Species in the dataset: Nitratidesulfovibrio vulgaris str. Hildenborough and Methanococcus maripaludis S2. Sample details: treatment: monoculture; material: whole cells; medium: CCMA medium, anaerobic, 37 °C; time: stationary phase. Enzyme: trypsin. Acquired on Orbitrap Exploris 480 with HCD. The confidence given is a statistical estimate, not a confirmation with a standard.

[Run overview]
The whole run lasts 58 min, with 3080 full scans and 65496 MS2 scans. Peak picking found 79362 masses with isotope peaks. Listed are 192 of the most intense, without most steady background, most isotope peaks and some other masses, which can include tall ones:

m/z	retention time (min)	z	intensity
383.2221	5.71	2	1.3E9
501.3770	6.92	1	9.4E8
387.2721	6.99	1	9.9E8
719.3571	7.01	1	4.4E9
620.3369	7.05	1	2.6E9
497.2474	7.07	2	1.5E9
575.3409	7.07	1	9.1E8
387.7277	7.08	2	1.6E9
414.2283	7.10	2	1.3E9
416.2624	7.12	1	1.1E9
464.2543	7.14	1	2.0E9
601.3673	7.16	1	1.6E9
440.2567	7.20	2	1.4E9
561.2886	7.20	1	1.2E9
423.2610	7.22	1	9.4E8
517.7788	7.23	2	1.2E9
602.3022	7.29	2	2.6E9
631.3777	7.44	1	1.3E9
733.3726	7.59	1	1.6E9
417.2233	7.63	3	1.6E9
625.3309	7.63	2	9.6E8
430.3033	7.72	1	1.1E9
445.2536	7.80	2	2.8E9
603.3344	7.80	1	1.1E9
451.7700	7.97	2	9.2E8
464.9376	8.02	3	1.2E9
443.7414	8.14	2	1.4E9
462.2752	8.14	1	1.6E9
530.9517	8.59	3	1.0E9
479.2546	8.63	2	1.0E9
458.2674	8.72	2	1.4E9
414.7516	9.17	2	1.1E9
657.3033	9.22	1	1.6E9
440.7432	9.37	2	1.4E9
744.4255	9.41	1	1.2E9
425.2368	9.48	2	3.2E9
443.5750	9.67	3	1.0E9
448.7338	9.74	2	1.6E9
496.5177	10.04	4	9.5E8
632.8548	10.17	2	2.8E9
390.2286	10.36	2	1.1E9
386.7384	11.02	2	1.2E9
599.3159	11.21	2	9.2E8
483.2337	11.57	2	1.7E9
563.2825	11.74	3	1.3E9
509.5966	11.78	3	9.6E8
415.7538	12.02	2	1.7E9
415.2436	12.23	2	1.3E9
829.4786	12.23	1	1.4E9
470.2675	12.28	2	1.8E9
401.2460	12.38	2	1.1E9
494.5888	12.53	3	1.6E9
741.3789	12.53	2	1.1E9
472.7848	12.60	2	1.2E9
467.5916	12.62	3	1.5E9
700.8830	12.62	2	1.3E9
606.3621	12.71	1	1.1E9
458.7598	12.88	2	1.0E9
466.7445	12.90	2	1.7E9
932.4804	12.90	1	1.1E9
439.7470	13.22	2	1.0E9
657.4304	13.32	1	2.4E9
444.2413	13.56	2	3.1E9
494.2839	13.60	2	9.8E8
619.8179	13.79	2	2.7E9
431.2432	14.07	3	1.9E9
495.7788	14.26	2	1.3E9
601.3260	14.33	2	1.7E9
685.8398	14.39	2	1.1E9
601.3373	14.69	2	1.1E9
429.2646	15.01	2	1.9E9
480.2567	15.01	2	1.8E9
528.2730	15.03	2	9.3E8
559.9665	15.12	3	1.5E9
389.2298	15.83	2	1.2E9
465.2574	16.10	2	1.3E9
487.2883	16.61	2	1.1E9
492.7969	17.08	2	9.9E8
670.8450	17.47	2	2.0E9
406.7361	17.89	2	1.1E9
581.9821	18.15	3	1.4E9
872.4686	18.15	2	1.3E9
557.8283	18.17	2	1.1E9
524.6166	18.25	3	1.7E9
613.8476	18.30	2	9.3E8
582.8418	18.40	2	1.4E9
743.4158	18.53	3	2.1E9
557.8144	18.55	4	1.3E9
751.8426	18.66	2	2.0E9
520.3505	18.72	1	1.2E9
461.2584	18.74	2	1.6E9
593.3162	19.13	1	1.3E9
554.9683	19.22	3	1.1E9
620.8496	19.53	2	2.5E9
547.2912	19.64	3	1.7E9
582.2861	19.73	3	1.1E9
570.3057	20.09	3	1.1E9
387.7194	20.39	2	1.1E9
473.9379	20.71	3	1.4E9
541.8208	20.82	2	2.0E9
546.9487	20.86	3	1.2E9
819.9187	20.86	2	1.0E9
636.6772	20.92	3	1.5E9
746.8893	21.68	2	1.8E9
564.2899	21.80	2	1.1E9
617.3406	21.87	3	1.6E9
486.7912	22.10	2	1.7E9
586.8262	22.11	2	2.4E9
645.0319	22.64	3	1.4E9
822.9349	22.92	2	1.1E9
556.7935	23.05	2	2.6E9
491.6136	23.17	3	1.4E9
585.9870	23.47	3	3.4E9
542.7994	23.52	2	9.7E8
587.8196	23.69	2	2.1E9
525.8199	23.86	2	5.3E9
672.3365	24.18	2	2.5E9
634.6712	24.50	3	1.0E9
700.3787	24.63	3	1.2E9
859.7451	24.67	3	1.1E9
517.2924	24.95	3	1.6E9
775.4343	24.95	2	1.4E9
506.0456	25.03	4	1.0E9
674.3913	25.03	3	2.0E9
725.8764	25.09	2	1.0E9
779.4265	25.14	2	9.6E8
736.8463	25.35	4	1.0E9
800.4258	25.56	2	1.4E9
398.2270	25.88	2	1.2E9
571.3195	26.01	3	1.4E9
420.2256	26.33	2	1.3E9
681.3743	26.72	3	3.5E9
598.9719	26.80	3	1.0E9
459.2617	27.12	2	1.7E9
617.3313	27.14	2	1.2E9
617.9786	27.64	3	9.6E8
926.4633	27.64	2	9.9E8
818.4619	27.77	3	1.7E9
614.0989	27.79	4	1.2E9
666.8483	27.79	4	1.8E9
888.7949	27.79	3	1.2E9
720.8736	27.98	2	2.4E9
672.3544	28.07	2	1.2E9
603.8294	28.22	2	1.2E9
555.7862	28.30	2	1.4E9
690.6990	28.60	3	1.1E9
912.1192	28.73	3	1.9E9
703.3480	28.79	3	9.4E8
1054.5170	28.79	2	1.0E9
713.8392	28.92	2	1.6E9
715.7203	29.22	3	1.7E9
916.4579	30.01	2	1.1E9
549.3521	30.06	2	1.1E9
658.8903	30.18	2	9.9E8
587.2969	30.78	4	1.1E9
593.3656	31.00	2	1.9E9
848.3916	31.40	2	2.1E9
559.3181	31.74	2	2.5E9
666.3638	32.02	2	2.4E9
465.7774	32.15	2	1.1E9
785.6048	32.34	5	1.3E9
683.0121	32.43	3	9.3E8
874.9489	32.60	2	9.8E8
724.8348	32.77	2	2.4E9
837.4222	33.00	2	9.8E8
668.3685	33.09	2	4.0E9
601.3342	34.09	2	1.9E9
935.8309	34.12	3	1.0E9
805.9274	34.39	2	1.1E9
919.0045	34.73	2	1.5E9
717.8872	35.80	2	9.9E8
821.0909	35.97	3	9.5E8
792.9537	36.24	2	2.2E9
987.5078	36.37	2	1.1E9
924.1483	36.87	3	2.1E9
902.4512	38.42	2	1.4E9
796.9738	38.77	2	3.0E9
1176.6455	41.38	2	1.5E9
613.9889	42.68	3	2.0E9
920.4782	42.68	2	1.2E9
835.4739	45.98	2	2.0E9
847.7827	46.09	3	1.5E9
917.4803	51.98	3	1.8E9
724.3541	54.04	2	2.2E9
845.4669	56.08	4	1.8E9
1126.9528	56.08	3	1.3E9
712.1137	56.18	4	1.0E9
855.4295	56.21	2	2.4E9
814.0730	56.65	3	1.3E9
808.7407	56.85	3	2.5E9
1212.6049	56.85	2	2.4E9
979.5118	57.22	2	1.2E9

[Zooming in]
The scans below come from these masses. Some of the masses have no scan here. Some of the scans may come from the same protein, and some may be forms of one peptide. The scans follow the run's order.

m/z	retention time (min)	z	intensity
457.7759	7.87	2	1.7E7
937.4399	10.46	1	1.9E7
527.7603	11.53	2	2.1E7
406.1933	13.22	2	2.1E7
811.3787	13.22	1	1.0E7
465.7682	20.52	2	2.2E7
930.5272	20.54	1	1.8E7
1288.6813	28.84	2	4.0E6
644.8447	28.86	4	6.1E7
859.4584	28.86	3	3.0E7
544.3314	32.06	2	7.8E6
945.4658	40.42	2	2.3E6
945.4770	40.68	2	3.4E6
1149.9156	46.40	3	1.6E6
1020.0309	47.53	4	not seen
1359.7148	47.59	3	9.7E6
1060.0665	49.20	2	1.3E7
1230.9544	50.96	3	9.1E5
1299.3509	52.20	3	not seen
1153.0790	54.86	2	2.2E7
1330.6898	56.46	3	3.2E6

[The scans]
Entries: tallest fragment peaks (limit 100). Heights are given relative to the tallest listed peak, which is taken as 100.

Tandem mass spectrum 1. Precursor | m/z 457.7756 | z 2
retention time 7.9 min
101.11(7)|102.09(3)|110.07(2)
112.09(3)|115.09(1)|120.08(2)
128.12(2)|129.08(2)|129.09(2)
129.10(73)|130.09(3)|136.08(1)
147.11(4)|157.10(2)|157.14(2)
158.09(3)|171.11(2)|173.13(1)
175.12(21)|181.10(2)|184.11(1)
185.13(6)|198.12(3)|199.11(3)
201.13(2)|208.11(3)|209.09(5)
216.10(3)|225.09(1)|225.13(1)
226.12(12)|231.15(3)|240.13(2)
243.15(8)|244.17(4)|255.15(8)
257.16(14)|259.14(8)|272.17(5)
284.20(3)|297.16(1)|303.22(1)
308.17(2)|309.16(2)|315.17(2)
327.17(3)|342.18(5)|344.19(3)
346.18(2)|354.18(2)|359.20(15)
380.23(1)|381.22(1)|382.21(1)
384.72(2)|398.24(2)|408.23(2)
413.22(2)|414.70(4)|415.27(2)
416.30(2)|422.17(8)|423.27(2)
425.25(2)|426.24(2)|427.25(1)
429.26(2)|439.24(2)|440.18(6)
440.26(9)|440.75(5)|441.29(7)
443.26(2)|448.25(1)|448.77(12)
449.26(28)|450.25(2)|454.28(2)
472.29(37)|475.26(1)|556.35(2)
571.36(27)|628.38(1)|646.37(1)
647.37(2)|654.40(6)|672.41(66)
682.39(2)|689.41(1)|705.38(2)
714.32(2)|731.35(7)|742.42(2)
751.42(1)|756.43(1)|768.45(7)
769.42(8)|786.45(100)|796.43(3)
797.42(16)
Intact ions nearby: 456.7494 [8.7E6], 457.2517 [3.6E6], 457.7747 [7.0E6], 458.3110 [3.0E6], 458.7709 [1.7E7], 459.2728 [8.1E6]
Best hit: KNTVISPR
Match confidence: 99%
Protein: Molybdenum cofactor biosynthesis protein:MoeA N-terminal region, domain I and II:MoeA C-terminal, domain IV (MMP0545, Q6LZS8)
Annotated peaks: 101.11 = a1, 112.09 = immonium R-NH3, 158.09 = y1-NH3, 173.13 = TV-CO internal, 175.12 = y1, 201.13 = TV internal, 216.10 = NT internal, 225.13 = b2-H2O, 226.12 = b2-NH3, 243.15 = b2, 255.15 = y2-NH3, 272.17 = y2, 297.16 = NTV-H2O internal, 315.17 = NTV internal, 327.17 = b3-NH3, 342.18 = y3-NH3, 344.19 = b3, 359.20 = y3, 384.72 = y7-H2O++, 415.27 = a4, 425.25 = b4-H2O, 426.24 = b4-NH3, 443.26 = b4, 448.77 = precursor-H2O++, 449.26 = precursor-NH3++, 454.28 = y4-H2O, 472.29 = y4, 556.35 = b5, 571.36 = y5, 654.40 = y6-H2O, 672.41 = y6, 768.45 = y7-H2O, 769.42 = y7-NH3, 786.45 = y7

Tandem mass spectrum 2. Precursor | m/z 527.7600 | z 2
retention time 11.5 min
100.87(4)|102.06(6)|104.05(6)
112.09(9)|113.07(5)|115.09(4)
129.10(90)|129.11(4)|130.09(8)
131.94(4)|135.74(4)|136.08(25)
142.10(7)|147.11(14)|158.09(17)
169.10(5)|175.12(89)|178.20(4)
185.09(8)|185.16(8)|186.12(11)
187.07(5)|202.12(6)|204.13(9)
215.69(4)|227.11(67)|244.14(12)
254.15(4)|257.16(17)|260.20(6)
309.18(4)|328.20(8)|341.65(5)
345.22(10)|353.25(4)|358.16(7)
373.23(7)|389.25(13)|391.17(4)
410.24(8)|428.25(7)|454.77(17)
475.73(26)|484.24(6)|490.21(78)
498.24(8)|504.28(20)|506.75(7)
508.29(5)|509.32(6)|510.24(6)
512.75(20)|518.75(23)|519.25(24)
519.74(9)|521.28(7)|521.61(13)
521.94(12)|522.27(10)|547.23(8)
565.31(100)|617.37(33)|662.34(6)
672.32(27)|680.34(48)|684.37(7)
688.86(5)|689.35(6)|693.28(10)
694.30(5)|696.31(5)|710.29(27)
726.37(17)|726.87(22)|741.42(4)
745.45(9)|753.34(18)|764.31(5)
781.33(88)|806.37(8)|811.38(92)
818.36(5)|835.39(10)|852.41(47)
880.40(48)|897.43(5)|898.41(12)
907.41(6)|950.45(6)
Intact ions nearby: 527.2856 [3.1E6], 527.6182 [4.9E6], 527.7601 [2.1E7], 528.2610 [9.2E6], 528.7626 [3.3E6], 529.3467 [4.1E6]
Best hit: SRMDGYAVR
Match confidence: 99%
Protein: Molybdenum cofactor biosynthesis protein:MoeA N-terminal region, domain I and II:MoeA C-terminal, domain IV (MMP0545, Q6LZS8)
Annotated peaks: 104.05 = immonium M, 112.09 = immonium R-NH3, 129.11 = immonium R, 136.08 = immonium Y, 158.09 = y1-NH3, 175.12 = y1, 227.11 = b2-NH3, 244.14 = b2, 257.16 = y2-NH3, 328.20 = y3-NH3, 345.22 = y3, 391.17 = b7++, 475.73 = y8-NH3++, 484.24 = y8++, 490.21 = b4, 508.29 = y4, 518.75 = precursor-H2O++, 519.25 = precursor-NH3++, 547.23 = b5, 565.31 = y5, 680.34 = y6, 710.29 = b6, 753.34 = a7, 781.33 = b7, 811.38 = y7, 852.41 = a8, 880.40 = b8, 950.45 = y8-NH3

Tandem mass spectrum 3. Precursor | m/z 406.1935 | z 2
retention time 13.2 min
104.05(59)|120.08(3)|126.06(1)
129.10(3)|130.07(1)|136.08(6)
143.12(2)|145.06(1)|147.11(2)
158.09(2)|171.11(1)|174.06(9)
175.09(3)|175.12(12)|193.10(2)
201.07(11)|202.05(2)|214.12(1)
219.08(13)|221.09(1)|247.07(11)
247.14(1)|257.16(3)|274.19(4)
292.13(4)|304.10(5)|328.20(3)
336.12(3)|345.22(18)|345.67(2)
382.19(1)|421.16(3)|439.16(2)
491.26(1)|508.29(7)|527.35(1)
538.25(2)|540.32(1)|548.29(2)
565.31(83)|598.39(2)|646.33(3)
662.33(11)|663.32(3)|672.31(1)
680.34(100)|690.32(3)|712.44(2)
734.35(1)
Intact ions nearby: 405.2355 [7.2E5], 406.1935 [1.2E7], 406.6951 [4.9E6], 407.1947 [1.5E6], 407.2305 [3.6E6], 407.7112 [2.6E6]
Compared with scan 2, the neutral mass is about 243.13 Da lighter. Recurring here: scan 2's y1, y3, y4, y5 and y6. Shifted by that mass: that scan's b4 to 247.07 (b2 here), b5 to 304.10 (b3 here).
Best hit: MDGYAVR
Match confidence: 99%
Protein: Molybdenum cofactor biosynthesis protein:MoeA N-terminal region, domain I and II:MoeA C-terminal, domain IV (MMP0545, Q6LZS8)
Annotated peaks: 104.05 = immonium M, 136.08 = immonium Y, 143.12 = AV-CO internal, 158.09 = y1-NH3, 171.11 = AV internal, 175.12 = y1, 193.10 = GY-CO internal, 219.08 = a2, 221.09 = GY internal, 247.07 = b2, 257.16 = y2-NH3, 274.19 = y2, 292.13 = GYA internal, 304.10 = b3, 328.20 = y3-NH3, 336.12 = DGY internal, 345.22 = y3, 491.26 = y4-NH3, 508.29 = y4, 548.29 = y5-NH3, 565.31 = y5, 662.33 = y6-H2O, 680.34 = y6

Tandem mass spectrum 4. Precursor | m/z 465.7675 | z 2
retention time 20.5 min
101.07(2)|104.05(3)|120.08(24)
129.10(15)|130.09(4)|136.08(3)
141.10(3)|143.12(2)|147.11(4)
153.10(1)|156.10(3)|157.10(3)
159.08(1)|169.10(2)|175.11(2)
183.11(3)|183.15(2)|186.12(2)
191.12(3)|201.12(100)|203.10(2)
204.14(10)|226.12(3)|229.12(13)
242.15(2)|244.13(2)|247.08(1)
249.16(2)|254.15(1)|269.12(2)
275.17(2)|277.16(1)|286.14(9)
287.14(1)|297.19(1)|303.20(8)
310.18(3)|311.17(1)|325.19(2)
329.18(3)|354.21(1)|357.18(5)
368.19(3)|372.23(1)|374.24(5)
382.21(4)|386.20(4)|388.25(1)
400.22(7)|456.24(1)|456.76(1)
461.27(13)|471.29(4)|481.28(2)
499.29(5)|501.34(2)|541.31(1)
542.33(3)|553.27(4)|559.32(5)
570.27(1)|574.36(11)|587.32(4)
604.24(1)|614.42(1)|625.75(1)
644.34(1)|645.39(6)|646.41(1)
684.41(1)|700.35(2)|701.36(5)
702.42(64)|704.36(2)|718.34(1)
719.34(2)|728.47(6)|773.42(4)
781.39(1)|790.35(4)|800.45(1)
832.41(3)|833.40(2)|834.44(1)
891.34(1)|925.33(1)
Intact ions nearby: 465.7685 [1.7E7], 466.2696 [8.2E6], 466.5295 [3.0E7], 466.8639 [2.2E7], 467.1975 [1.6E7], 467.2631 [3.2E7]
Best hit: DIGAISAVGK
Match confidence: 99%
Protein: Molybdenum cofactor biosynthesis protein:MoeA N-terminal region, domain I and II:MoeA C-terminal, domain IV (MMP0545, Q6LZS8)
Annotated peaks: 129.10 = y1-H2O, 130.09 = y1-NH3, 147.11 = y1, 157.10 = VG internal, 159.08 = SA internal, 186.12 = y2-H2O, 201.12 = a2, 204.14 = y2, 229.12 = b2, 242.15 = IGA internal, 286.14 = b3, 303.20 = y3, 329.18 = a4, 357.18 = b4, 374.24 = y4, 456.76 = precursor-H2O++, 461.27 = y5, 574.36 = y6, 645.39 = y7, 684.41 = y8-H2O, 702.42 = y8
Looks chimeric with: TTNLLIAGK, 2+, precursor 465.79. Ions: 203.10 = b2, 275.17 = y3, 501.34 = y5, 614.42 = y6, 728.47 = y7

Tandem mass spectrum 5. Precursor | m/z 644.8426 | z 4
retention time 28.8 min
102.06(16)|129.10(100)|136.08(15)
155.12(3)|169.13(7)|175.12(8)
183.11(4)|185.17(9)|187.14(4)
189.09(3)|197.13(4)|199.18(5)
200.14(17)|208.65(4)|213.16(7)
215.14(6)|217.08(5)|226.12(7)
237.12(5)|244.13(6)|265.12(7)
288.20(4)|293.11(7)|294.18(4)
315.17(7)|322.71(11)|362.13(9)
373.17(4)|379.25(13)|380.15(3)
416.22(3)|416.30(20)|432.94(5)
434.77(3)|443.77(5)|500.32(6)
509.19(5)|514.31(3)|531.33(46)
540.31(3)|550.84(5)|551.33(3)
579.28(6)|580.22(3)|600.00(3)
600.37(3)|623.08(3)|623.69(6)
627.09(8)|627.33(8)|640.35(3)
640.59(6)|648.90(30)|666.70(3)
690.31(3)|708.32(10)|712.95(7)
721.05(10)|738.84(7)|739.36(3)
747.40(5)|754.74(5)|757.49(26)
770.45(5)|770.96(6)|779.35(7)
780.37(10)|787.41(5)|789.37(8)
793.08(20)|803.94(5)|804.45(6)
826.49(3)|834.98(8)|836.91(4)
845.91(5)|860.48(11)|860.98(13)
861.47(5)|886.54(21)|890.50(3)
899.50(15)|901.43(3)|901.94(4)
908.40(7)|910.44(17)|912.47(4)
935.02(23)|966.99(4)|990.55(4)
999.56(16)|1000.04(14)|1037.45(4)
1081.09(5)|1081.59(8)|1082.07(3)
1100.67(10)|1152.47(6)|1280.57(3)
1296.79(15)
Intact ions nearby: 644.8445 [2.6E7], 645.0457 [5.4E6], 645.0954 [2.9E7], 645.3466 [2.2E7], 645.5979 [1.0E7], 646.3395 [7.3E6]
Best hit: AKDTYEAEEDKPVTLEIIDKIR
Match confidence: 98%
Protein: Molybdenum cofactor biosynthesis protein:MoeA N-terminal region, domain I and II:MoeA C-terminal, domain IV (MMP0545, Q6LZS8)
Annotated peaks: 102.06 = immonium E, 136.08 = immonium Y, 169.13 = PV-CO internal, 175.12 = y1, 183.11 = b2-NH3, 187.14 = TL-CO internal, 189.09 = DT-CO internal, 197.13 = PV internal, 200.14 = b2, 208.65 = y3++, 215.14 = TL internal, 217.08 = DT internal, 237.12 = TY-CO internal, 244.13 = KD internal, 265.12 = TY internal, 288.20 = y2, 293.11 = YE internal, 315.17 = b3, 322.71 = y5++, 362.13 = DTY-H2O internal, 373.17 = EDK internal, 379.25 = y6++, 380.15 = DTY internal, 416.22 = b4, 416.30 = y3, 432.94 = y11+++, 434.77 = y7-H2O++, 443.77 = y7++, 500.32 = y8++, 509.19 = DTYE internal, 514.31 = y4-NH3, 531.33 = y4, 540.31 = PVTLE internal, 550.84 = y9++, 579.28 = b5, 600.00 = y15+++, 600.37 = y10++, 623.69 = y16+++, 627.09 = y21++++, 640.35 = precursor-H2O++++, 640.59 = precursor-NH3++++, 648.90 = y11++, 666.70 = y17+++, 690.31 = b6-H2O, 708.32 = b6, 712.95 = y12++, 721.05 = y18+++, 738.84 = b13++, 754.74 = y19+++, 757.49 = y6, 770.45 = y13++, 770.96 = y13++ isotope, 779.35 = b7, 780.37 = b14-H2O++, 789.37 = b14++, 793.08 = y20+++, 834.98 = y14++, 836.91 = b15-H2O++, 845.91 = b15++, 886.54 = y7, 890.50 = y15-H2O++, 899.50 = y15++, 901.43 = b16-H2O++, 901.94 = b16-H2O++ isotope, 908.40 = b8, 910.44 = b16++, 935.02 = y16++, 966.99 = b17++, 990.55 = y17-H2O++, 999.56 = y17++, 1037.45 = b9, 1081.09 = y18++, 1081.59 = y18++ isotope, 1100.67 = y9, 1152.47 = b10, 1280.57 = b11, 1296.79 = y11

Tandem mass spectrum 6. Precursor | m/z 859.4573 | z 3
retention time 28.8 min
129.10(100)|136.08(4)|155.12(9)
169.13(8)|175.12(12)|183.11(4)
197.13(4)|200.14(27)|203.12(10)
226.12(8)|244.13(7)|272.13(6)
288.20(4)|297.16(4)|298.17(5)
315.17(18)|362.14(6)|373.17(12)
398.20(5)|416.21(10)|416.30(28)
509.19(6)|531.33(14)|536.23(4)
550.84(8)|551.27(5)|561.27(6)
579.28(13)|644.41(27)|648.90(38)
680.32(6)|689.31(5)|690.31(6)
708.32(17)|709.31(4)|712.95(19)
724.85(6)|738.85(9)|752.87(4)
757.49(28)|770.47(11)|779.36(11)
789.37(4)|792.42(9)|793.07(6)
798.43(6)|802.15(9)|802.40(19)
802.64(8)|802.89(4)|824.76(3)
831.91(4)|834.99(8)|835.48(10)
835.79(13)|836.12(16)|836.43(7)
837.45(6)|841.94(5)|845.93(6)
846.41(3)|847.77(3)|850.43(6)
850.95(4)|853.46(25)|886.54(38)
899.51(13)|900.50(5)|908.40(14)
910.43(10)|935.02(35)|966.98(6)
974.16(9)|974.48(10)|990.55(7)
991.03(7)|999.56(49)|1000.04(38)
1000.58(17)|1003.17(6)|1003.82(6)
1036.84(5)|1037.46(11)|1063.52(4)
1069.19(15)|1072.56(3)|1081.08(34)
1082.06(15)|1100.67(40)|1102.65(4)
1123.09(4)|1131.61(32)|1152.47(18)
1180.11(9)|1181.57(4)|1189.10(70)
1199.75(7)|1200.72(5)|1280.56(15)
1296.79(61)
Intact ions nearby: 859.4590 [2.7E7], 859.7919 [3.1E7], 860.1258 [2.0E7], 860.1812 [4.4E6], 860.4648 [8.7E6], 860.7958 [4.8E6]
The same neutral mass as scan 5, at another charge and at about the same time. Shared peaks include that scan's y11, y11++, y12++, y13++, y14++, y15++, y16++ and y18++.
Best hit: AKDTYEAEEDKPVTLEIIDKIR
Match confidence: 99%
Protein: Molybdenum cofactor biosynthesis protein:MoeA N-terminal region, domain I and II:MoeA C-terminal, domain IV (MMP0545, Q6LZS8)
Annotated peaks: 136.08 = immonium Y, 169.13 = PV-CO internal, 175.12 = y1, 183.11 = b2-NH3, 197.13 = PV internal, 200.14 = b2, 244.13 = KD internal, 288.20 = y2, 297.16 = b3-H2O, 298.17 = PVT internal, 315.17 = b3, 373.17 = EDK internal, 398.20 = b4-H2O, 416.21 = b4, 416.30 = y3, 509.19 = DTYE internal, 531.33 = y4, 550.84 = y9++, 561.27 = b5-H2O, 579.28 = b5, 644.41 = y5, 648.90 = y11++, 689.31 = b12++, 690.31 = b6-H2O, 708.32 = b6, 712.95 = y12++, 738.85 = b13++, 757.49 = y6, 770.47 = y13++, 779.36 = b7, 789.37 = b14++, 834.99 = y14++, 835.48 = y14++ isotope, 853.46 = precursor-H2O+++, 886.54 = y7, 899.51 = y15++, 908.40 = b8, 910.43 = b16++, 935.02 = y16++, 966.98 = b17++, 991.03 = y17-NH3++, 1037.46 = b9, 1072.56 = y18-NH3++, 1081.08 = y18++, 1100.67 = y9, 1123.09 = y19-NH3++, 1131.61 = y19++, 1152.47 = b10, 1180.11 = y20-H2O++, 1189.10 = y20++, 1199.75 = y10, 1280.56 = b11, 1296.79 = y11

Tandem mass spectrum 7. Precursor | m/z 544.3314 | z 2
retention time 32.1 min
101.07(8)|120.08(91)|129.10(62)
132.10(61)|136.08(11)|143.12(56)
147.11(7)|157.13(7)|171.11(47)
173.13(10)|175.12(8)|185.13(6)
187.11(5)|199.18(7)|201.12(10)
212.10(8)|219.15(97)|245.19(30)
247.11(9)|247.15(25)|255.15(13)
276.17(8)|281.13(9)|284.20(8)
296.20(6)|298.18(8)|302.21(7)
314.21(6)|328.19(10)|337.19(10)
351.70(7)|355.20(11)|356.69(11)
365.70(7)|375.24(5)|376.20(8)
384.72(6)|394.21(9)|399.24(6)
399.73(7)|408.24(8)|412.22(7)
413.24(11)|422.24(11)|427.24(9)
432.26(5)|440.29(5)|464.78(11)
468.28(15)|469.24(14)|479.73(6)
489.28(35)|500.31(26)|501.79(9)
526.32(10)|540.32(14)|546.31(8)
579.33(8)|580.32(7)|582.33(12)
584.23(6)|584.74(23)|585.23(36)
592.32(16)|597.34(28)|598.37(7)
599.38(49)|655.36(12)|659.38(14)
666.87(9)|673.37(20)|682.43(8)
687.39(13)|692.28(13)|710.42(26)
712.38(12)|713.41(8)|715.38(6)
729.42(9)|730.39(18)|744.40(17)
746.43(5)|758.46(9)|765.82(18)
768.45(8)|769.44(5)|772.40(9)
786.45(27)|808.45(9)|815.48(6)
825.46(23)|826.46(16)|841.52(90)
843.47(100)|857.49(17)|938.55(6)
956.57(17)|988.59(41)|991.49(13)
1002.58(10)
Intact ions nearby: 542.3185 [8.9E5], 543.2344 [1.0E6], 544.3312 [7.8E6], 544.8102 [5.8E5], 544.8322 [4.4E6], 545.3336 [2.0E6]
Best hit: VFKNPSIGLL
Match confidence: 99%
Protein: Molybdenum cofactor biosynthesis protein:MoeA N-terminal region, domain I and II:MoeA C-terminal, domain IV (MMP0545, Q6LZS8)
Annotated peaks: 120.08 = immonium F, 132.10 = y1, 143.12 = IG-CO internal, 171.11 = IG internal, 173.13 = SI-CO internal, 201.12 = SI internal, 212.10 = NP internal, 219.15 = a2, 245.19 = y2, 247.15 = b2, 276.17 = FK internal, 284.20 = y3-H2O, 298.18 = PSI internal, 302.21 = y3, 328.19 = b6-H2O++, 337.19 = b6++, 355.20 = PSIG internal, 375.24 = b3, 384.72 = b7-H2O++, 412.22 = NPSI internal, 413.24 = b8-H2O++, 422.24 = b8++, 468.28 = PSIGL internal, 489.28 = b4, 599.38 = y6, 655.36 = b6-H2O, 673.37 = b6, 758.46 = a7, 768.45 = b7-H2O, 786.45 = b7, 815.48 = a8, 825.46 = b8-H2O, 841.52 = y8, 843.47 = b8, 938.55 = b9-H2O, 956.57 = b9, 988.59 = y9

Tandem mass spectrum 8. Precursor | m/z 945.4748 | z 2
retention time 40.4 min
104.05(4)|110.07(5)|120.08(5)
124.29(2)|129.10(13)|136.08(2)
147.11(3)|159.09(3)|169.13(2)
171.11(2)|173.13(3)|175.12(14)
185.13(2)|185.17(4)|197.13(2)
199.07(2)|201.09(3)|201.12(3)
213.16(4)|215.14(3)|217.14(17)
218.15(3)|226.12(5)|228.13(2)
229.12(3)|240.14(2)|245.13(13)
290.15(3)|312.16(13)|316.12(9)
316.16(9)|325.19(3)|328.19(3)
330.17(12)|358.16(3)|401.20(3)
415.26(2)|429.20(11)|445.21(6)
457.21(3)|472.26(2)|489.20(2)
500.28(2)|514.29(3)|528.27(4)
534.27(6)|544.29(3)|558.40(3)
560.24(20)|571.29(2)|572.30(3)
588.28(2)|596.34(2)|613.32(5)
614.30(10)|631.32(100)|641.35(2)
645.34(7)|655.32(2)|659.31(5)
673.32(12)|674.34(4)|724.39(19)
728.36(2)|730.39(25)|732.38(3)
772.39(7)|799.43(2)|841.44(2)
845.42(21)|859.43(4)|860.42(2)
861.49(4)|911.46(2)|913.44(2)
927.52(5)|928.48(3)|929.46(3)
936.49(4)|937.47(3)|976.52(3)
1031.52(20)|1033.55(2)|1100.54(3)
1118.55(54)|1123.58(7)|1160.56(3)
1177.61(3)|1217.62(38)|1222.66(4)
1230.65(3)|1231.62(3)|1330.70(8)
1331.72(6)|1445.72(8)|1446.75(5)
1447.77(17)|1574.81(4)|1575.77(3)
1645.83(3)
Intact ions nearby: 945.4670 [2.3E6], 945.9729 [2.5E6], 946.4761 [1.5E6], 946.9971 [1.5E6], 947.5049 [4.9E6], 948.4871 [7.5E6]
Best hit: MLAEDIVSSVDVPPFDR
Match confidence: 99%
Protein: Molybdenum cofactor biosynthesis protein:MoeA N-terminal region, domain I and II:MoeA C-terminal, domain IV (MMP0545, Q6LZS8)
Annotated peaks: 104.05 = immonium M, 120.08 = immonium F, 169.13 = VP-CO internal, 175.12 = y1, 185.13 = LA internal, 185.17 = IV-CO internal, 197.13 = VP internal, 201.09 = AE internal, 201.12 = DI-CO internal, 213.16 = IV internal, 217.14 = a2, 229.12 = DI internal, 245.13 = b2, 290.15 = y2, 312.16 = DVP internal, 328.19 = DIV internal, 358.16 = EDI internal, 401.20 = SVDV internal, 429.20 = LAED internal, 445.21 = b4, 457.21 = PPFD internal, 534.27 = y4, 560.24 = b5, 613.32 = y5-H2O, 614.30 = y5-NH3, 631.32 = y5, 655.32 = b6-H2O, 673.32 = b6, 730.39 = y6, 772.39 = b7, 845.42 = y7, 859.43 = b8, 1031.52 = y9, 1100.54 = y10-H2O, 1118.55 = y10, 1160.56 = b11, 1217.62 = y11, 1330.70 = y12, 1445.72 = y13, 1645.83 = y15
Looks chimeric with: ESLLPQVFDMGDKLVAK, 2+, precursor 945.51. Ions: 147.11 = y1, 218.15 = y2, 330.17 = b3, 861.49 = y8, 976.52 = y9, 1222.66 = y11, 1447.77 = y13

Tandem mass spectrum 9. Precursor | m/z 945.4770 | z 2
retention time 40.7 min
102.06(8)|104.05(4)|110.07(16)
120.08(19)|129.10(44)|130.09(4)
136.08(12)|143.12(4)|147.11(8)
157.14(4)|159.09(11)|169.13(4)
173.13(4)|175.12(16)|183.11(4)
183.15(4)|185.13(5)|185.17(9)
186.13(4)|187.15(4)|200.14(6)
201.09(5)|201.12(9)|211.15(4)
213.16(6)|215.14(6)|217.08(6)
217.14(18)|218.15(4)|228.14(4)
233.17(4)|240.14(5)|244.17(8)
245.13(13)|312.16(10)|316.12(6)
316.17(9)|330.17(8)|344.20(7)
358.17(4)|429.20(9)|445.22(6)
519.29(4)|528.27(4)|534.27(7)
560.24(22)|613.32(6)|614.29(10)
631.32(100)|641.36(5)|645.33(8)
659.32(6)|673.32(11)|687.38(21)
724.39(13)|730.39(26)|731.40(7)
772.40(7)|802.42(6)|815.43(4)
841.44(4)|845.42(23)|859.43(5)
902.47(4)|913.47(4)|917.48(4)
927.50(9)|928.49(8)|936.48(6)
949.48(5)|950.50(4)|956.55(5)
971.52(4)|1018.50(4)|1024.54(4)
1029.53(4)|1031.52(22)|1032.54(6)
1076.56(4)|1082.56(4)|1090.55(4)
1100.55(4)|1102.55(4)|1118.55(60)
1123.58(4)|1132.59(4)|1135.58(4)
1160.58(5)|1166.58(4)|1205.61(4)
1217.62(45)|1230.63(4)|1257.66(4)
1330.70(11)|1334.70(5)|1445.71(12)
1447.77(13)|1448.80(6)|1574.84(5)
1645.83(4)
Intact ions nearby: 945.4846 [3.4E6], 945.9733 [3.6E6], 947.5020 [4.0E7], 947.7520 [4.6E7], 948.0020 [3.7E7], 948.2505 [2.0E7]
The same precursor as scan 8 and at about the same time. Recurring here: that scan's y5, y6, y7, y9, y10, y11, y12 and y15.
Best hit: MLAEDIVSSVDVPPFDR
Match confidence: 99%
Protein: Molybdenum cofactor biosynthesis protein:MoeA N-terminal region, domain I and II:MoeA C-terminal, domain IV (MMP0545, Q6LZS8)
Annotated peaks: 102.06 = immonium E, 104.05 = immonium M, 120.08 = immonium F, 157.14 = LA-CO internal, 175.12 = y1, 185.13 = LA internal, 185.17 = IV-CO internal, 201.09 = AE internal, 213.16 = IV internal, 217.14 = a2, 245.13 = b2, 312.16 = DVP internal, 316.12 = AED internal, 316.17 = b3, 429.20 = LAED internal, 445.22 = b4, 534.27 = y4, 560.24 = b5, 613.32 = y5-H2O, 614.29 = y5-NH3, 631.32 = y5, 673.32 = b6, 730.39 = y6, 845.42 = y7, 859.43 = b8, 1031.52 = y9, 1100.55 = y10-H2O, 1118.55 = y10, 1217.62 = y11, 1330.70 = y12, 1645.83 = y15
Looks chimeric with: ESLLPQVFDMGDKLVAK, 2+, precursor 945.51. Ions: 147.11 = y1, 217.08 = b2, 218.15 = y2, 330.17 = b3, 1029.53 = b9, 1123.58 = y10, 1447.77 = y13

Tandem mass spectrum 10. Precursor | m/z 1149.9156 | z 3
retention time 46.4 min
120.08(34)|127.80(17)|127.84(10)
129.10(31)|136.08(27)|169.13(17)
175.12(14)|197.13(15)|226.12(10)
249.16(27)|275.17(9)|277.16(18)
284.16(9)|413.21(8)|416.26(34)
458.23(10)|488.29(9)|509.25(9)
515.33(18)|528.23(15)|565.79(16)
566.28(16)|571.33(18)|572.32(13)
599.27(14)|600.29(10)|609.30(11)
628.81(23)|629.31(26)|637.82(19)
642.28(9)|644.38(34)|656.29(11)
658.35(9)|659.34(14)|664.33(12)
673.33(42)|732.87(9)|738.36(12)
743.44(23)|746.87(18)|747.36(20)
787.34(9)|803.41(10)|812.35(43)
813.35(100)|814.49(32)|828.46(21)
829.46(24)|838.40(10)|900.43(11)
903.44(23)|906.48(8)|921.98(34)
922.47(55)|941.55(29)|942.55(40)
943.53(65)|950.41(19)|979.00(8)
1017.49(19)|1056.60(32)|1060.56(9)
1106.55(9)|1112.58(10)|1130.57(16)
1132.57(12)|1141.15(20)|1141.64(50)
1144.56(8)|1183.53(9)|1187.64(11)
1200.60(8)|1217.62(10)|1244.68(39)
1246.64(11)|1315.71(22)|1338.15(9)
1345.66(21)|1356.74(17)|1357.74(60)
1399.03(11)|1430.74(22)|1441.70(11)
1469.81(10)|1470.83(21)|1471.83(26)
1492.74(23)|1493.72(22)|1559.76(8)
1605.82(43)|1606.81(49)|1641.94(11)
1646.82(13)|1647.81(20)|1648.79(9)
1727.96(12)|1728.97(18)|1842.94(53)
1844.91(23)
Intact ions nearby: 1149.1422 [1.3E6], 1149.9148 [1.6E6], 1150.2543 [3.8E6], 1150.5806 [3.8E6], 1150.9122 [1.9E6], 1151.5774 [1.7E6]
Best hit: KGGAMASSNVGGLSGAFIPVSEDAGMIEAVEVGALR
Match confidence: 99%
Protein: UPF0210 protein MMP1427 (MMP1427, Q6LXC5) (or a close relative)
Annotated peaks: 120.08 = immonium F, 169.13 = PV-CO internal, 175.12 = y1, 197.13 = PV internal, 226.12 = b3-NH3, 284.16 = PVS internal, 413.21 = PVSE internal, 416.26 = y4, 509.25 = b12++, 515.33 = y5, 528.23 = PVSED internal, 565.79 = b13++, 566.28 = b13++ isotope, 599.27 = PVSEDA internal, 600.29 = b14-H2O++, 609.30 = b14++, 628.81 = b15-H2O++, 629.31 = b15-NH3++, 637.82 = b15++, 644.38 = y6, 658.35 = y13++, 664.33 = b16-H2O++, 673.33 = b16++, 738.36 = b17-NH3++, 743.44 = y7, 746.87 = b17++, 747.36 = b17++ isotope, 787.34 = b9-NH3, 803.41 = b18++, 814.49 = y8, 903.44 = b10, 921.98 = y18++, 943.53 = y9, 1017.49 = b12, 1056.60 = y10, 1112.58 = b13-H2O, 1130.57 = b13, 1187.64 = y11, 1200.60 = b14-NH3, 1217.62 = b14, 1244.68 = y12, 1315.71 = y13, 1345.66 = b16, 1430.74 = y14, 1492.74 = b17, 1493.72 = y31-NH3++, 1559.76 = y15, 1605.82 = b18, 1646.82 = y16, 1647.81 = y16 isotope, 1842.94 = y18
Looks chimeric with: NKTNISGILPTVSEILENVQK, 2+, precursor 1149.15. Ions: 275.17 = y2, 488.29 = y4, 571.33 = b5, 828.46 = b8, 941.55 = b9

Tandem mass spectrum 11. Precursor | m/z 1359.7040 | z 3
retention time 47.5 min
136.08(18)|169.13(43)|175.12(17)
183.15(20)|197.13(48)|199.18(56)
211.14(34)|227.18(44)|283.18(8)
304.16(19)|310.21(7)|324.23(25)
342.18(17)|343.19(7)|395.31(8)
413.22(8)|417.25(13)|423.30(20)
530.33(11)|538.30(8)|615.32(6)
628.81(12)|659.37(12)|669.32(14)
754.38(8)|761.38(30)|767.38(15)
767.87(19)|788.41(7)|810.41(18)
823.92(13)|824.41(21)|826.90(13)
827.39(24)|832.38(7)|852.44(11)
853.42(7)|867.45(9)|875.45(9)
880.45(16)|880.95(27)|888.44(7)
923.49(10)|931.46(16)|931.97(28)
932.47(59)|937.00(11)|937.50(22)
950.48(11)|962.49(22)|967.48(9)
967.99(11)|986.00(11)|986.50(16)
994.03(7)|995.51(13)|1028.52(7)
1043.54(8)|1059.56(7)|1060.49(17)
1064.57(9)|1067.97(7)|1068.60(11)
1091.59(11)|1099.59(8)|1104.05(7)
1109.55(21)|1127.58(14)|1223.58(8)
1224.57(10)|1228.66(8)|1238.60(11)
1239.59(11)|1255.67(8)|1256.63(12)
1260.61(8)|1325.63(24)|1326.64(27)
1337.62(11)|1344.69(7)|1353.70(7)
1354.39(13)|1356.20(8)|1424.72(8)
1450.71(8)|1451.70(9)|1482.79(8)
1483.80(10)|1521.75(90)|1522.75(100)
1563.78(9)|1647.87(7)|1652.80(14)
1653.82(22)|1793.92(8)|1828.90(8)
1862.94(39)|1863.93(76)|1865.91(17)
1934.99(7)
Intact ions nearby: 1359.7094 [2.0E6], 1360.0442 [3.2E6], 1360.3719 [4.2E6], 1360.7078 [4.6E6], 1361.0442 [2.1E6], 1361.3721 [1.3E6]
Best hit: IIPVPGKDVGDYVEYGGLLGTAPIMPVSEFSSEELIER
Match confidence: 99%
Protein: UPF0210 protein MMP1427 (MMP1427, Q6LXC5)
Annotated peaks: 136.08 = immonium Y, 175.12 = y1, 199.18 = a2, 227.18 = b2, 283.18 = PGK internal, 304.16 = y2, 310.21 = IPV internal, 324.23 = b3, 342.18 = PIM internal, 395.31 = a4, 417.25 = y3, 423.30 = b4, 530.33 = y4, 659.37 = y5, 761.38 = y13++, 788.41 = y6, 826.90 = y14++, 875.45 = y7, 880.45 = b17++, 880.95 = b17++ isotope, 931.97 = y16++, 932.47 = y16++ isotope, 937.00 = b18++, 937.50 = b18++ isotope, 962.49 = y8, 967.48 = y17++, 967.99 = y17++ isotope, 1099.59 = b22-NH3++, 1109.55 = y9, 1238.60 = y10, 1325.63 = y11, 1326.64 = y11 isotope, 1353.70 = precursor-H2O+++, 1424.72 = y12, 1482.79 = b14, 1483.80 = b14 isotope, 1521.75 = y13, 1522.75 = y13 isotope, 1652.80 = y14, 1653.82 = y14 isotope, 1862.94 = y16, 1863.93 = y16 isotope

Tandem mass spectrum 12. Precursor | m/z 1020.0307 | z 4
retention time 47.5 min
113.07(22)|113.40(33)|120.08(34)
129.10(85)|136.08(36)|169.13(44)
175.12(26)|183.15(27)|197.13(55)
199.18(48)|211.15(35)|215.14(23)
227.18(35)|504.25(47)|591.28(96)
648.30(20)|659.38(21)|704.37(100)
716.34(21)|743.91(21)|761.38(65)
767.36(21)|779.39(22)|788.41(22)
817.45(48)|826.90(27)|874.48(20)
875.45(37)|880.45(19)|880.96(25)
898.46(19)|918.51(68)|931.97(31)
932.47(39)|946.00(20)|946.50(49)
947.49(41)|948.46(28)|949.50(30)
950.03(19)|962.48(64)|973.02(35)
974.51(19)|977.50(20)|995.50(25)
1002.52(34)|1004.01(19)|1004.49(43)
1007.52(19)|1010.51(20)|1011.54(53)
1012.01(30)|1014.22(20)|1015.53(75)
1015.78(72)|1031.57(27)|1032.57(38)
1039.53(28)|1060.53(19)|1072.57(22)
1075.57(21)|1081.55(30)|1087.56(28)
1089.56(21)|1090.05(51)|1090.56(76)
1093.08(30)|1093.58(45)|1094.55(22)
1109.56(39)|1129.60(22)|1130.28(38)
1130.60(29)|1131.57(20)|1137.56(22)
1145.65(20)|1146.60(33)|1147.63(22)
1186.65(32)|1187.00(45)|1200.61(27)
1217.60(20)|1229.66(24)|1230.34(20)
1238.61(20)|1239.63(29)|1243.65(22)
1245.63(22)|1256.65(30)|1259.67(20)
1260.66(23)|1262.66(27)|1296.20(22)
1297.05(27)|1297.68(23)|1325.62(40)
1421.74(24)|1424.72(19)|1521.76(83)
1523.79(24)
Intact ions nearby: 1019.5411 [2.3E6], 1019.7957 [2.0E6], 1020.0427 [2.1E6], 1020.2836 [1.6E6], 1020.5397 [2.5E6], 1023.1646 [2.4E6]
The same neutral mass as scan 11, in a different charge state and at about the same time. Recurring here: that scan's y9, y10, y11, y12, y13, y13++, y14++ and y16++.
Best hit: IIPVPGKDVGDYVEYGGLLGTAPIMPVSEFSSEELIER
Match confidence: 90%
Protein: UPF0210 protein MMP1427 (MMP1427, Q6LXC5)
Annotated peaks: 120.08 = immonium F, 136.08 = immonium Y, 175.12 = y1, 199.18 = a2, 227.18 = b2, 659.38 = y5, 761.38 = y13++, 788.41 = y6, 826.90 = y14++, 875.45 = y7, 880.45 = b17++, 931.97 = y16++, 932.47 = y16++ isotope, 962.48 = y8, 1015.53 = precursor-H2O++++, 1015.78 = precursor-NH3++++, 1072.57 = b21++, 1094.55 = y20-NH3++, 1109.56 = y9, 1147.63 = b23-H2O++, 1238.61 = y10, 1325.62 = y11, 1424.72 = y12, 1521.76 = y13

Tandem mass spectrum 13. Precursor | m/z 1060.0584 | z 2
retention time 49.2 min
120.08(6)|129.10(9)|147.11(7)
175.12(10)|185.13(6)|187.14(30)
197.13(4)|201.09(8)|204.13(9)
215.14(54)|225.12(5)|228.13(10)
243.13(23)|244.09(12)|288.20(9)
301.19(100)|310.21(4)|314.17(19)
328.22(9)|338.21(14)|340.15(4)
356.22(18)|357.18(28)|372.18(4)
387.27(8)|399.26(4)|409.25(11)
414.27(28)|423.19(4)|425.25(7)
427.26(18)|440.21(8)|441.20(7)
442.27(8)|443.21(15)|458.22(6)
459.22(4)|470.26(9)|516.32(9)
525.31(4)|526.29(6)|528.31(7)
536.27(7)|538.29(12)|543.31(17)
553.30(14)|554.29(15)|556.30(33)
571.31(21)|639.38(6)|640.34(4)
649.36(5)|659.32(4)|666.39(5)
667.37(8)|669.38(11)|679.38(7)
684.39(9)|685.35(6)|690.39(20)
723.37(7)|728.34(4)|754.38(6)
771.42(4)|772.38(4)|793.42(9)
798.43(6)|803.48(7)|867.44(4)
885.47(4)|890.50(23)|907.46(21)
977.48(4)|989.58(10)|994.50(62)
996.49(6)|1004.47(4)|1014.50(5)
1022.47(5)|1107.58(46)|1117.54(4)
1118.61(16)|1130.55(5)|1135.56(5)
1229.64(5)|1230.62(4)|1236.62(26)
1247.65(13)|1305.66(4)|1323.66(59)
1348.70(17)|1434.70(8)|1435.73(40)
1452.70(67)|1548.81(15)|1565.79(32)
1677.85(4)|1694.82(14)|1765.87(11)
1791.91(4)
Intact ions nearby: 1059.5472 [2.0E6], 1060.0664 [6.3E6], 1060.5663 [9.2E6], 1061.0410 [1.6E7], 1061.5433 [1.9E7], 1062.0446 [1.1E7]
Best hit: TLLNELSTEEVSLFELPGK
Match confidence: 90%
Protein: Molybdenum cofactor biosynthesis protein:MoeA N-terminal region, domain I and II:MoeA C-terminal, domain IV (MMP0545, Q6LZS8)
Annotated peaks: 120.08 = immonium F, 129.10 = y1-H2O, 147.11 = y1, 187.14 = a2, 197.13 = b2-H2O, 204.13 = y2, 215.14 = b2, 301.19 = y3, 310.21 = b3-H2O, 328.22 = b3, 357.18 = LNE internal, 414.27 = y4, 425.25 = b4-NH3, 442.27 = b4, 470.26 = LLNE internal, 525.31 = y5-H2O, 526.29 = y5-NH3, 543.31 = y5, 553.30 = b5-H2O, 554.29 = b5-NH3, 571.31 = b5, 666.39 = b6-H2O, 667.37 = b6-NH3, 684.39 = b6, 690.39 = y6, 771.42 = b7, 890.50 = y8, 989.58 = y9, 1118.61 = y10, 1130.55 = b10, 1229.64 = b11, 1230.62 = y11-NH3, 1247.65 = y11, 1348.70 = y12, 1435.73 = y13, 1548.81 = y14, 1677.85 = y15, 1791.91 = y16
Looks chimeric with: EILAEIESELSNNYEVLR, 2+, precursor 1061.04. Ions: 175.12 = y1, 243.13 = b2, 288.20 = y2, 356.22 = b3, 387.27 = y3, 427.26 = b4, 516.32 = y4, 556.30 = b5, 669.38 = b6, 679.38 = y5, 793.42 = y6, 798.43 = b7, 907.46 = y7, 994.50 = y8, 1014.50 = b9, 1107.58 = y9, 1236.62 = y10, 1323.66 = y11, 1452.70 = y12, 1565.79 = y13, 1694.82 = y14, 1765.87 = y15

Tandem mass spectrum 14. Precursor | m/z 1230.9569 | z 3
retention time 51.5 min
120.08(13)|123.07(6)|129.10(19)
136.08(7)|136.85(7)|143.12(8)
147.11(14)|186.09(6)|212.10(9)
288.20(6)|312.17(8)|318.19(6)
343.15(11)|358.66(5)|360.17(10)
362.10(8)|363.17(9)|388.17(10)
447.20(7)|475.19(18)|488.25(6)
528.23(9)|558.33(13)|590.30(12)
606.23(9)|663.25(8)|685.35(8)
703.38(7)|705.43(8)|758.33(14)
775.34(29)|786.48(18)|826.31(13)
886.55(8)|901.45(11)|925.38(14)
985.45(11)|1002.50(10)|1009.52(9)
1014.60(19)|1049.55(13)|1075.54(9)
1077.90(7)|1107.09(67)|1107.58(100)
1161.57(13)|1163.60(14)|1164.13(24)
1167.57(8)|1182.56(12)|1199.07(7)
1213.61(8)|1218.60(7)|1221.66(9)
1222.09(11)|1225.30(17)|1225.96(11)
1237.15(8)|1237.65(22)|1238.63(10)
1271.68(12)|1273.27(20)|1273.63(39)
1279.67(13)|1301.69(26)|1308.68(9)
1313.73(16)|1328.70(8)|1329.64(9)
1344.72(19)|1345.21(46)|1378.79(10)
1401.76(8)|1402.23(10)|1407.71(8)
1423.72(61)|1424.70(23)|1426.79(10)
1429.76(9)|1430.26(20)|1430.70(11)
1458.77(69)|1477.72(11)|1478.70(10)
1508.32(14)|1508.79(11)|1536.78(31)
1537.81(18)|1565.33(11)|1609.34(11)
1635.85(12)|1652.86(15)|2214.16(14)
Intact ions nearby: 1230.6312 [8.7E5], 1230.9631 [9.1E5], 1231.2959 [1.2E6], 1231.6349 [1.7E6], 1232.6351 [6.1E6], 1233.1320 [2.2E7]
Best hit: unknown

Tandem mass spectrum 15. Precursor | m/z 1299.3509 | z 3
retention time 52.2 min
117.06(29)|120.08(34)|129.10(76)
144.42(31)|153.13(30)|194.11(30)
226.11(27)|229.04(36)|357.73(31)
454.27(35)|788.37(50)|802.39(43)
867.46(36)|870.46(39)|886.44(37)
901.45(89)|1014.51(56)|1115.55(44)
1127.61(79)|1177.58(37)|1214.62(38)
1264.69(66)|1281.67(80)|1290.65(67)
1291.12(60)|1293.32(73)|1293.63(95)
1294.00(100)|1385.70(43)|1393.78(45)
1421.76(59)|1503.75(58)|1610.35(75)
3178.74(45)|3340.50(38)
Best hit: KAMNEDVILLSGGTSAGVGDLTSTAIEELGGEILVHGIK with an M+1 precursor
Match confidence: 60%
Protein: Molybdenum cofactor biosynthesis protein:MoeA N-terminal region, domain I and II:MoeA C-terminal, domain IV (MMP0545, Q6LZS8), if the peptide is right
Annotated peaks: 129.10 = y1-H2O, 454.27 = y4, 788.37 = b7, 901.45 = b8, 1014.51 = b9, 1127.61 = b10, 1214.62 = b11, 1293.32 = precursor-NH3+++, 1393.78 = y13

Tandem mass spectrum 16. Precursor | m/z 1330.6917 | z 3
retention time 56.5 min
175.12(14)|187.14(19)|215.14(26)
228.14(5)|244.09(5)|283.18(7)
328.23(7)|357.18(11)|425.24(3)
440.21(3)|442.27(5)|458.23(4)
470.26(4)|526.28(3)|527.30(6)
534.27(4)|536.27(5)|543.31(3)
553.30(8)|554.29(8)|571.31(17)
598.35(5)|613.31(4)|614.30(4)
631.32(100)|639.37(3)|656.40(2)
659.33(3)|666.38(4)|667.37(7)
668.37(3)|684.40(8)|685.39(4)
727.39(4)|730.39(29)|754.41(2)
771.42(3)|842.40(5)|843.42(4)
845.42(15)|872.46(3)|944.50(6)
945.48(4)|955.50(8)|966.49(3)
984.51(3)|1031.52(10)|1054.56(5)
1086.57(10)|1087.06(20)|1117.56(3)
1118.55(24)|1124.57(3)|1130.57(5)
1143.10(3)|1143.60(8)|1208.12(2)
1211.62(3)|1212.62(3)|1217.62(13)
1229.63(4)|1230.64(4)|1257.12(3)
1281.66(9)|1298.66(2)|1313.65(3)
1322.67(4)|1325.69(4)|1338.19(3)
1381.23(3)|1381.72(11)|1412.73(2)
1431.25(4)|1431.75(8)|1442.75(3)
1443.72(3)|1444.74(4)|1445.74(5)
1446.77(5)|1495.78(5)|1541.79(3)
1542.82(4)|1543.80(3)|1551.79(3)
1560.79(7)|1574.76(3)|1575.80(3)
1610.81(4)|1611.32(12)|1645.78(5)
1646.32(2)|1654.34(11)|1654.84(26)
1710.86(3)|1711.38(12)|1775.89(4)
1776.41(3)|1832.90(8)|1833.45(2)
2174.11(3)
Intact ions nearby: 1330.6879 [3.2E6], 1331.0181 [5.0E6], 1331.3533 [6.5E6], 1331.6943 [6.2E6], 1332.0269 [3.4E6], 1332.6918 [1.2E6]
Against scan 13, the neutral mass is about 1870.95 Da heavier. Recurring here: that scan's b2, b3, b4, b5, b6, b7, b10 and b11.
Best hit: TLLNELSTEEVSLFELPGKMLAEDIVSSVDVPPFDR
Match confidence: 99%
Protein: Molybdenum cofactor biosynthesis protein:MoeA N-terminal region, domain I and II:MoeA C-terminal, domain IV (MMP0545, Q6LZS8)
Annotated peaks: 175.12 = y1, 187.14 = a2, 215.14 = b2, 228.14 = LN internal, 244.09 = NE internal, 283.18 = PGK internal, 328.23 = b3, 357.18 = LNE internal, 425.24 = b4-NH3, 442.27 = b4, 470.26 = LLNE internal, 527.30 = PGKML internal, 534.27 = y4, 543.31 = a5, 553.30 = b5-H2O, 554.29 = b5-NH3, 571.31 = b5, 613.31 = y5-H2O, 614.30 = y5-NH3, 631.32 = y5, 656.40 = a6, 666.38 = b6-H2O, 667.37 = b6-NH3, 684.40 = b6, 730.39 = y6, 754.41 = b7-NH3, 771.42 = b7, 845.42 = y7, 872.46 = b8, 944.50 = y8, 945.48 = y17++, 1031.52 = y9, 1086.57 = y20++, 1118.55 = y10, 1130.57 = b10, 1143.10 = y21++, 1211.62 = b11-H2O, 1212.62 = b11-NH3, 1217.62 = y11, 1229.63 = b11, 1230.64 = b11 isotope, 1298.66 = b12-H2O, 1313.65 = y12-NH3, 1381.23 = y25++, 1412.73 = b13-NH3, 1445.74 = y13, 1574.76 = y14, 1645.78 = y15

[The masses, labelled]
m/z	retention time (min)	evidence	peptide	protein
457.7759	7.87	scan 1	KNTVISPR	Molybdenum cofactor biosynthesis protein:MoeA N-terminal region, domain I and II:MoeA C-terminal, domain IV (Q6LZS8)
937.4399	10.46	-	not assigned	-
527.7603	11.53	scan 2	SRMDGYAVR	Molybdenum cofactor biosynthesis protein:MoeA N-terminal region, domain I and II:MoeA C-terminal, domain IV (Q6LZS8)
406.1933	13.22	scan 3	MDGYAVR	Molybdenum cofactor biosynthesis protein:MoeA N-terminal region, domain I and II:MoeA C-terminal, domain IV (Q6LZS8)
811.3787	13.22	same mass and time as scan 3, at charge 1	MDGYAVR	Molybdenum cofactor biosynthesis protein:MoeA N-terminal region, domain I and II:MoeA C-terminal, domain IV (Q6LZS8)
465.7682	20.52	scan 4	DIGAISAVGK	Molybdenum cofactor biosynthesis protein:MoeA N-terminal region, domain I and II:MoeA C-terminal, domain IV (Q6LZS8)
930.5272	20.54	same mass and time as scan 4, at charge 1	DIGAISAVGK	Molybdenum cofactor biosynthesis protein:MoeA N-terminal region, domain I and II:MoeA C-terminal, domain IV (Q6LZS8)
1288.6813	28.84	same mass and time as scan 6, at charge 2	AKDTYEAEEDKPVTLEIIDKIR	Molybdenum cofactor biosynthesis protein:MoeA N-terminal region, domain I and II:MoeA C-terminal, domain IV (Q6LZS8)
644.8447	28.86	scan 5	AKDTYEAEEDKPVTLEIIDKIR	Molybdenum cofactor biosynthesis protein:MoeA N-terminal region, domain I and II:MoeA C-terminal, domain IV (Q6LZS8)
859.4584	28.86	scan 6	AKDTYEAEEDKPVTLEIIDKIR	Molybdenum cofactor biosynthesis protein:MoeA N-terminal region, domain I and II:MoeA C-terminal, domain IV (Q6LZS8)
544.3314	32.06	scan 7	VFKNPSIGLL	Molybdenum cofactor biosynthesis protein:MoeA N-terminal region, domain I and II:MoeA C-terminal, domain IV (Q6LZS8)
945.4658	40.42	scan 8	MLAEDIVSSVDVPPFDR	Molybdenum cofactor biosynthesis protein:MoeA N-terminal region, domain I and II:MoeA C-terminal, domain IV (Q6LZS8)
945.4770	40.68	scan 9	MLAEDIVSSVDVPPFDR	Molybdenum cofactor biosynthesis protein:MoeA N-terminal region, domain I and II:MoeA C-terminal, domain IV (Q6LZS8)
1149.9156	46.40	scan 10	KGGAMASSNVGGLSGAFIPVSEDAGMIEAVEVGALR	MMP1427 (or a close relative)
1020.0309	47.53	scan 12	IIPVPGKDVGDYVEYGGLLGTAPIMPVSEFSSEELIER	MMP1427
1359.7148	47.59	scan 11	IIPVPGKDVGDYVEYGGLLGTAPIMPVSEFSSEELIER	MMP1427
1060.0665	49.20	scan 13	TLLNELSTEEVSLFELPGK	Molybdenum cofactor biosynthesis protein:MoeA N-terminal region, domain I and II:MoeA C-terminal, domain IV (Q6LZS8)
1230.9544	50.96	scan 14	not assigned	-
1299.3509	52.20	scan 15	KAMNEDVILLSGGTSAGVGDLTSTAIEELGGEILVHGIK with an M+1 precursor (uncertain)	Molybdenum cofactor biosynthesis protein:MoeA N-terminal region, domain I and II:MoeA C-terminal, domain IV (Q6LZS8), if the peptide is right
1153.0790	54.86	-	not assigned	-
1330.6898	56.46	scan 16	TLLNELSTEEVSLFELPGKMLAEDIVSSVDVPPFDR	Molybdenum cofactor biosynthesis protein:MoeA N-terminal region, domain I and II:MoeA C-terminal, domain IV (Q6LZS8)

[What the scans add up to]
- Scans 1, 2, 3, 4, 5, 6, 7, 8, 9, 13 and 16: 9 peptides of Molybdenum cofactor biosynthesis protein:MoeA N-terminal region, domain I and II:MoeA C-terminal, domain IV (MMP0545, Q6LZS8). These scans cover residues 18-84, 155-172 and 177-186 of its 616 residues. Scan 15 may belong here too.
- Scans 10, 11 and 12: 2 peptides of UPF0210 protein MMP1427 (MMP1427, Q6LXC5). These scans cover residues 322-357 and 408-445 of its 458 residues. 1 of the peptides could also come from a close relative.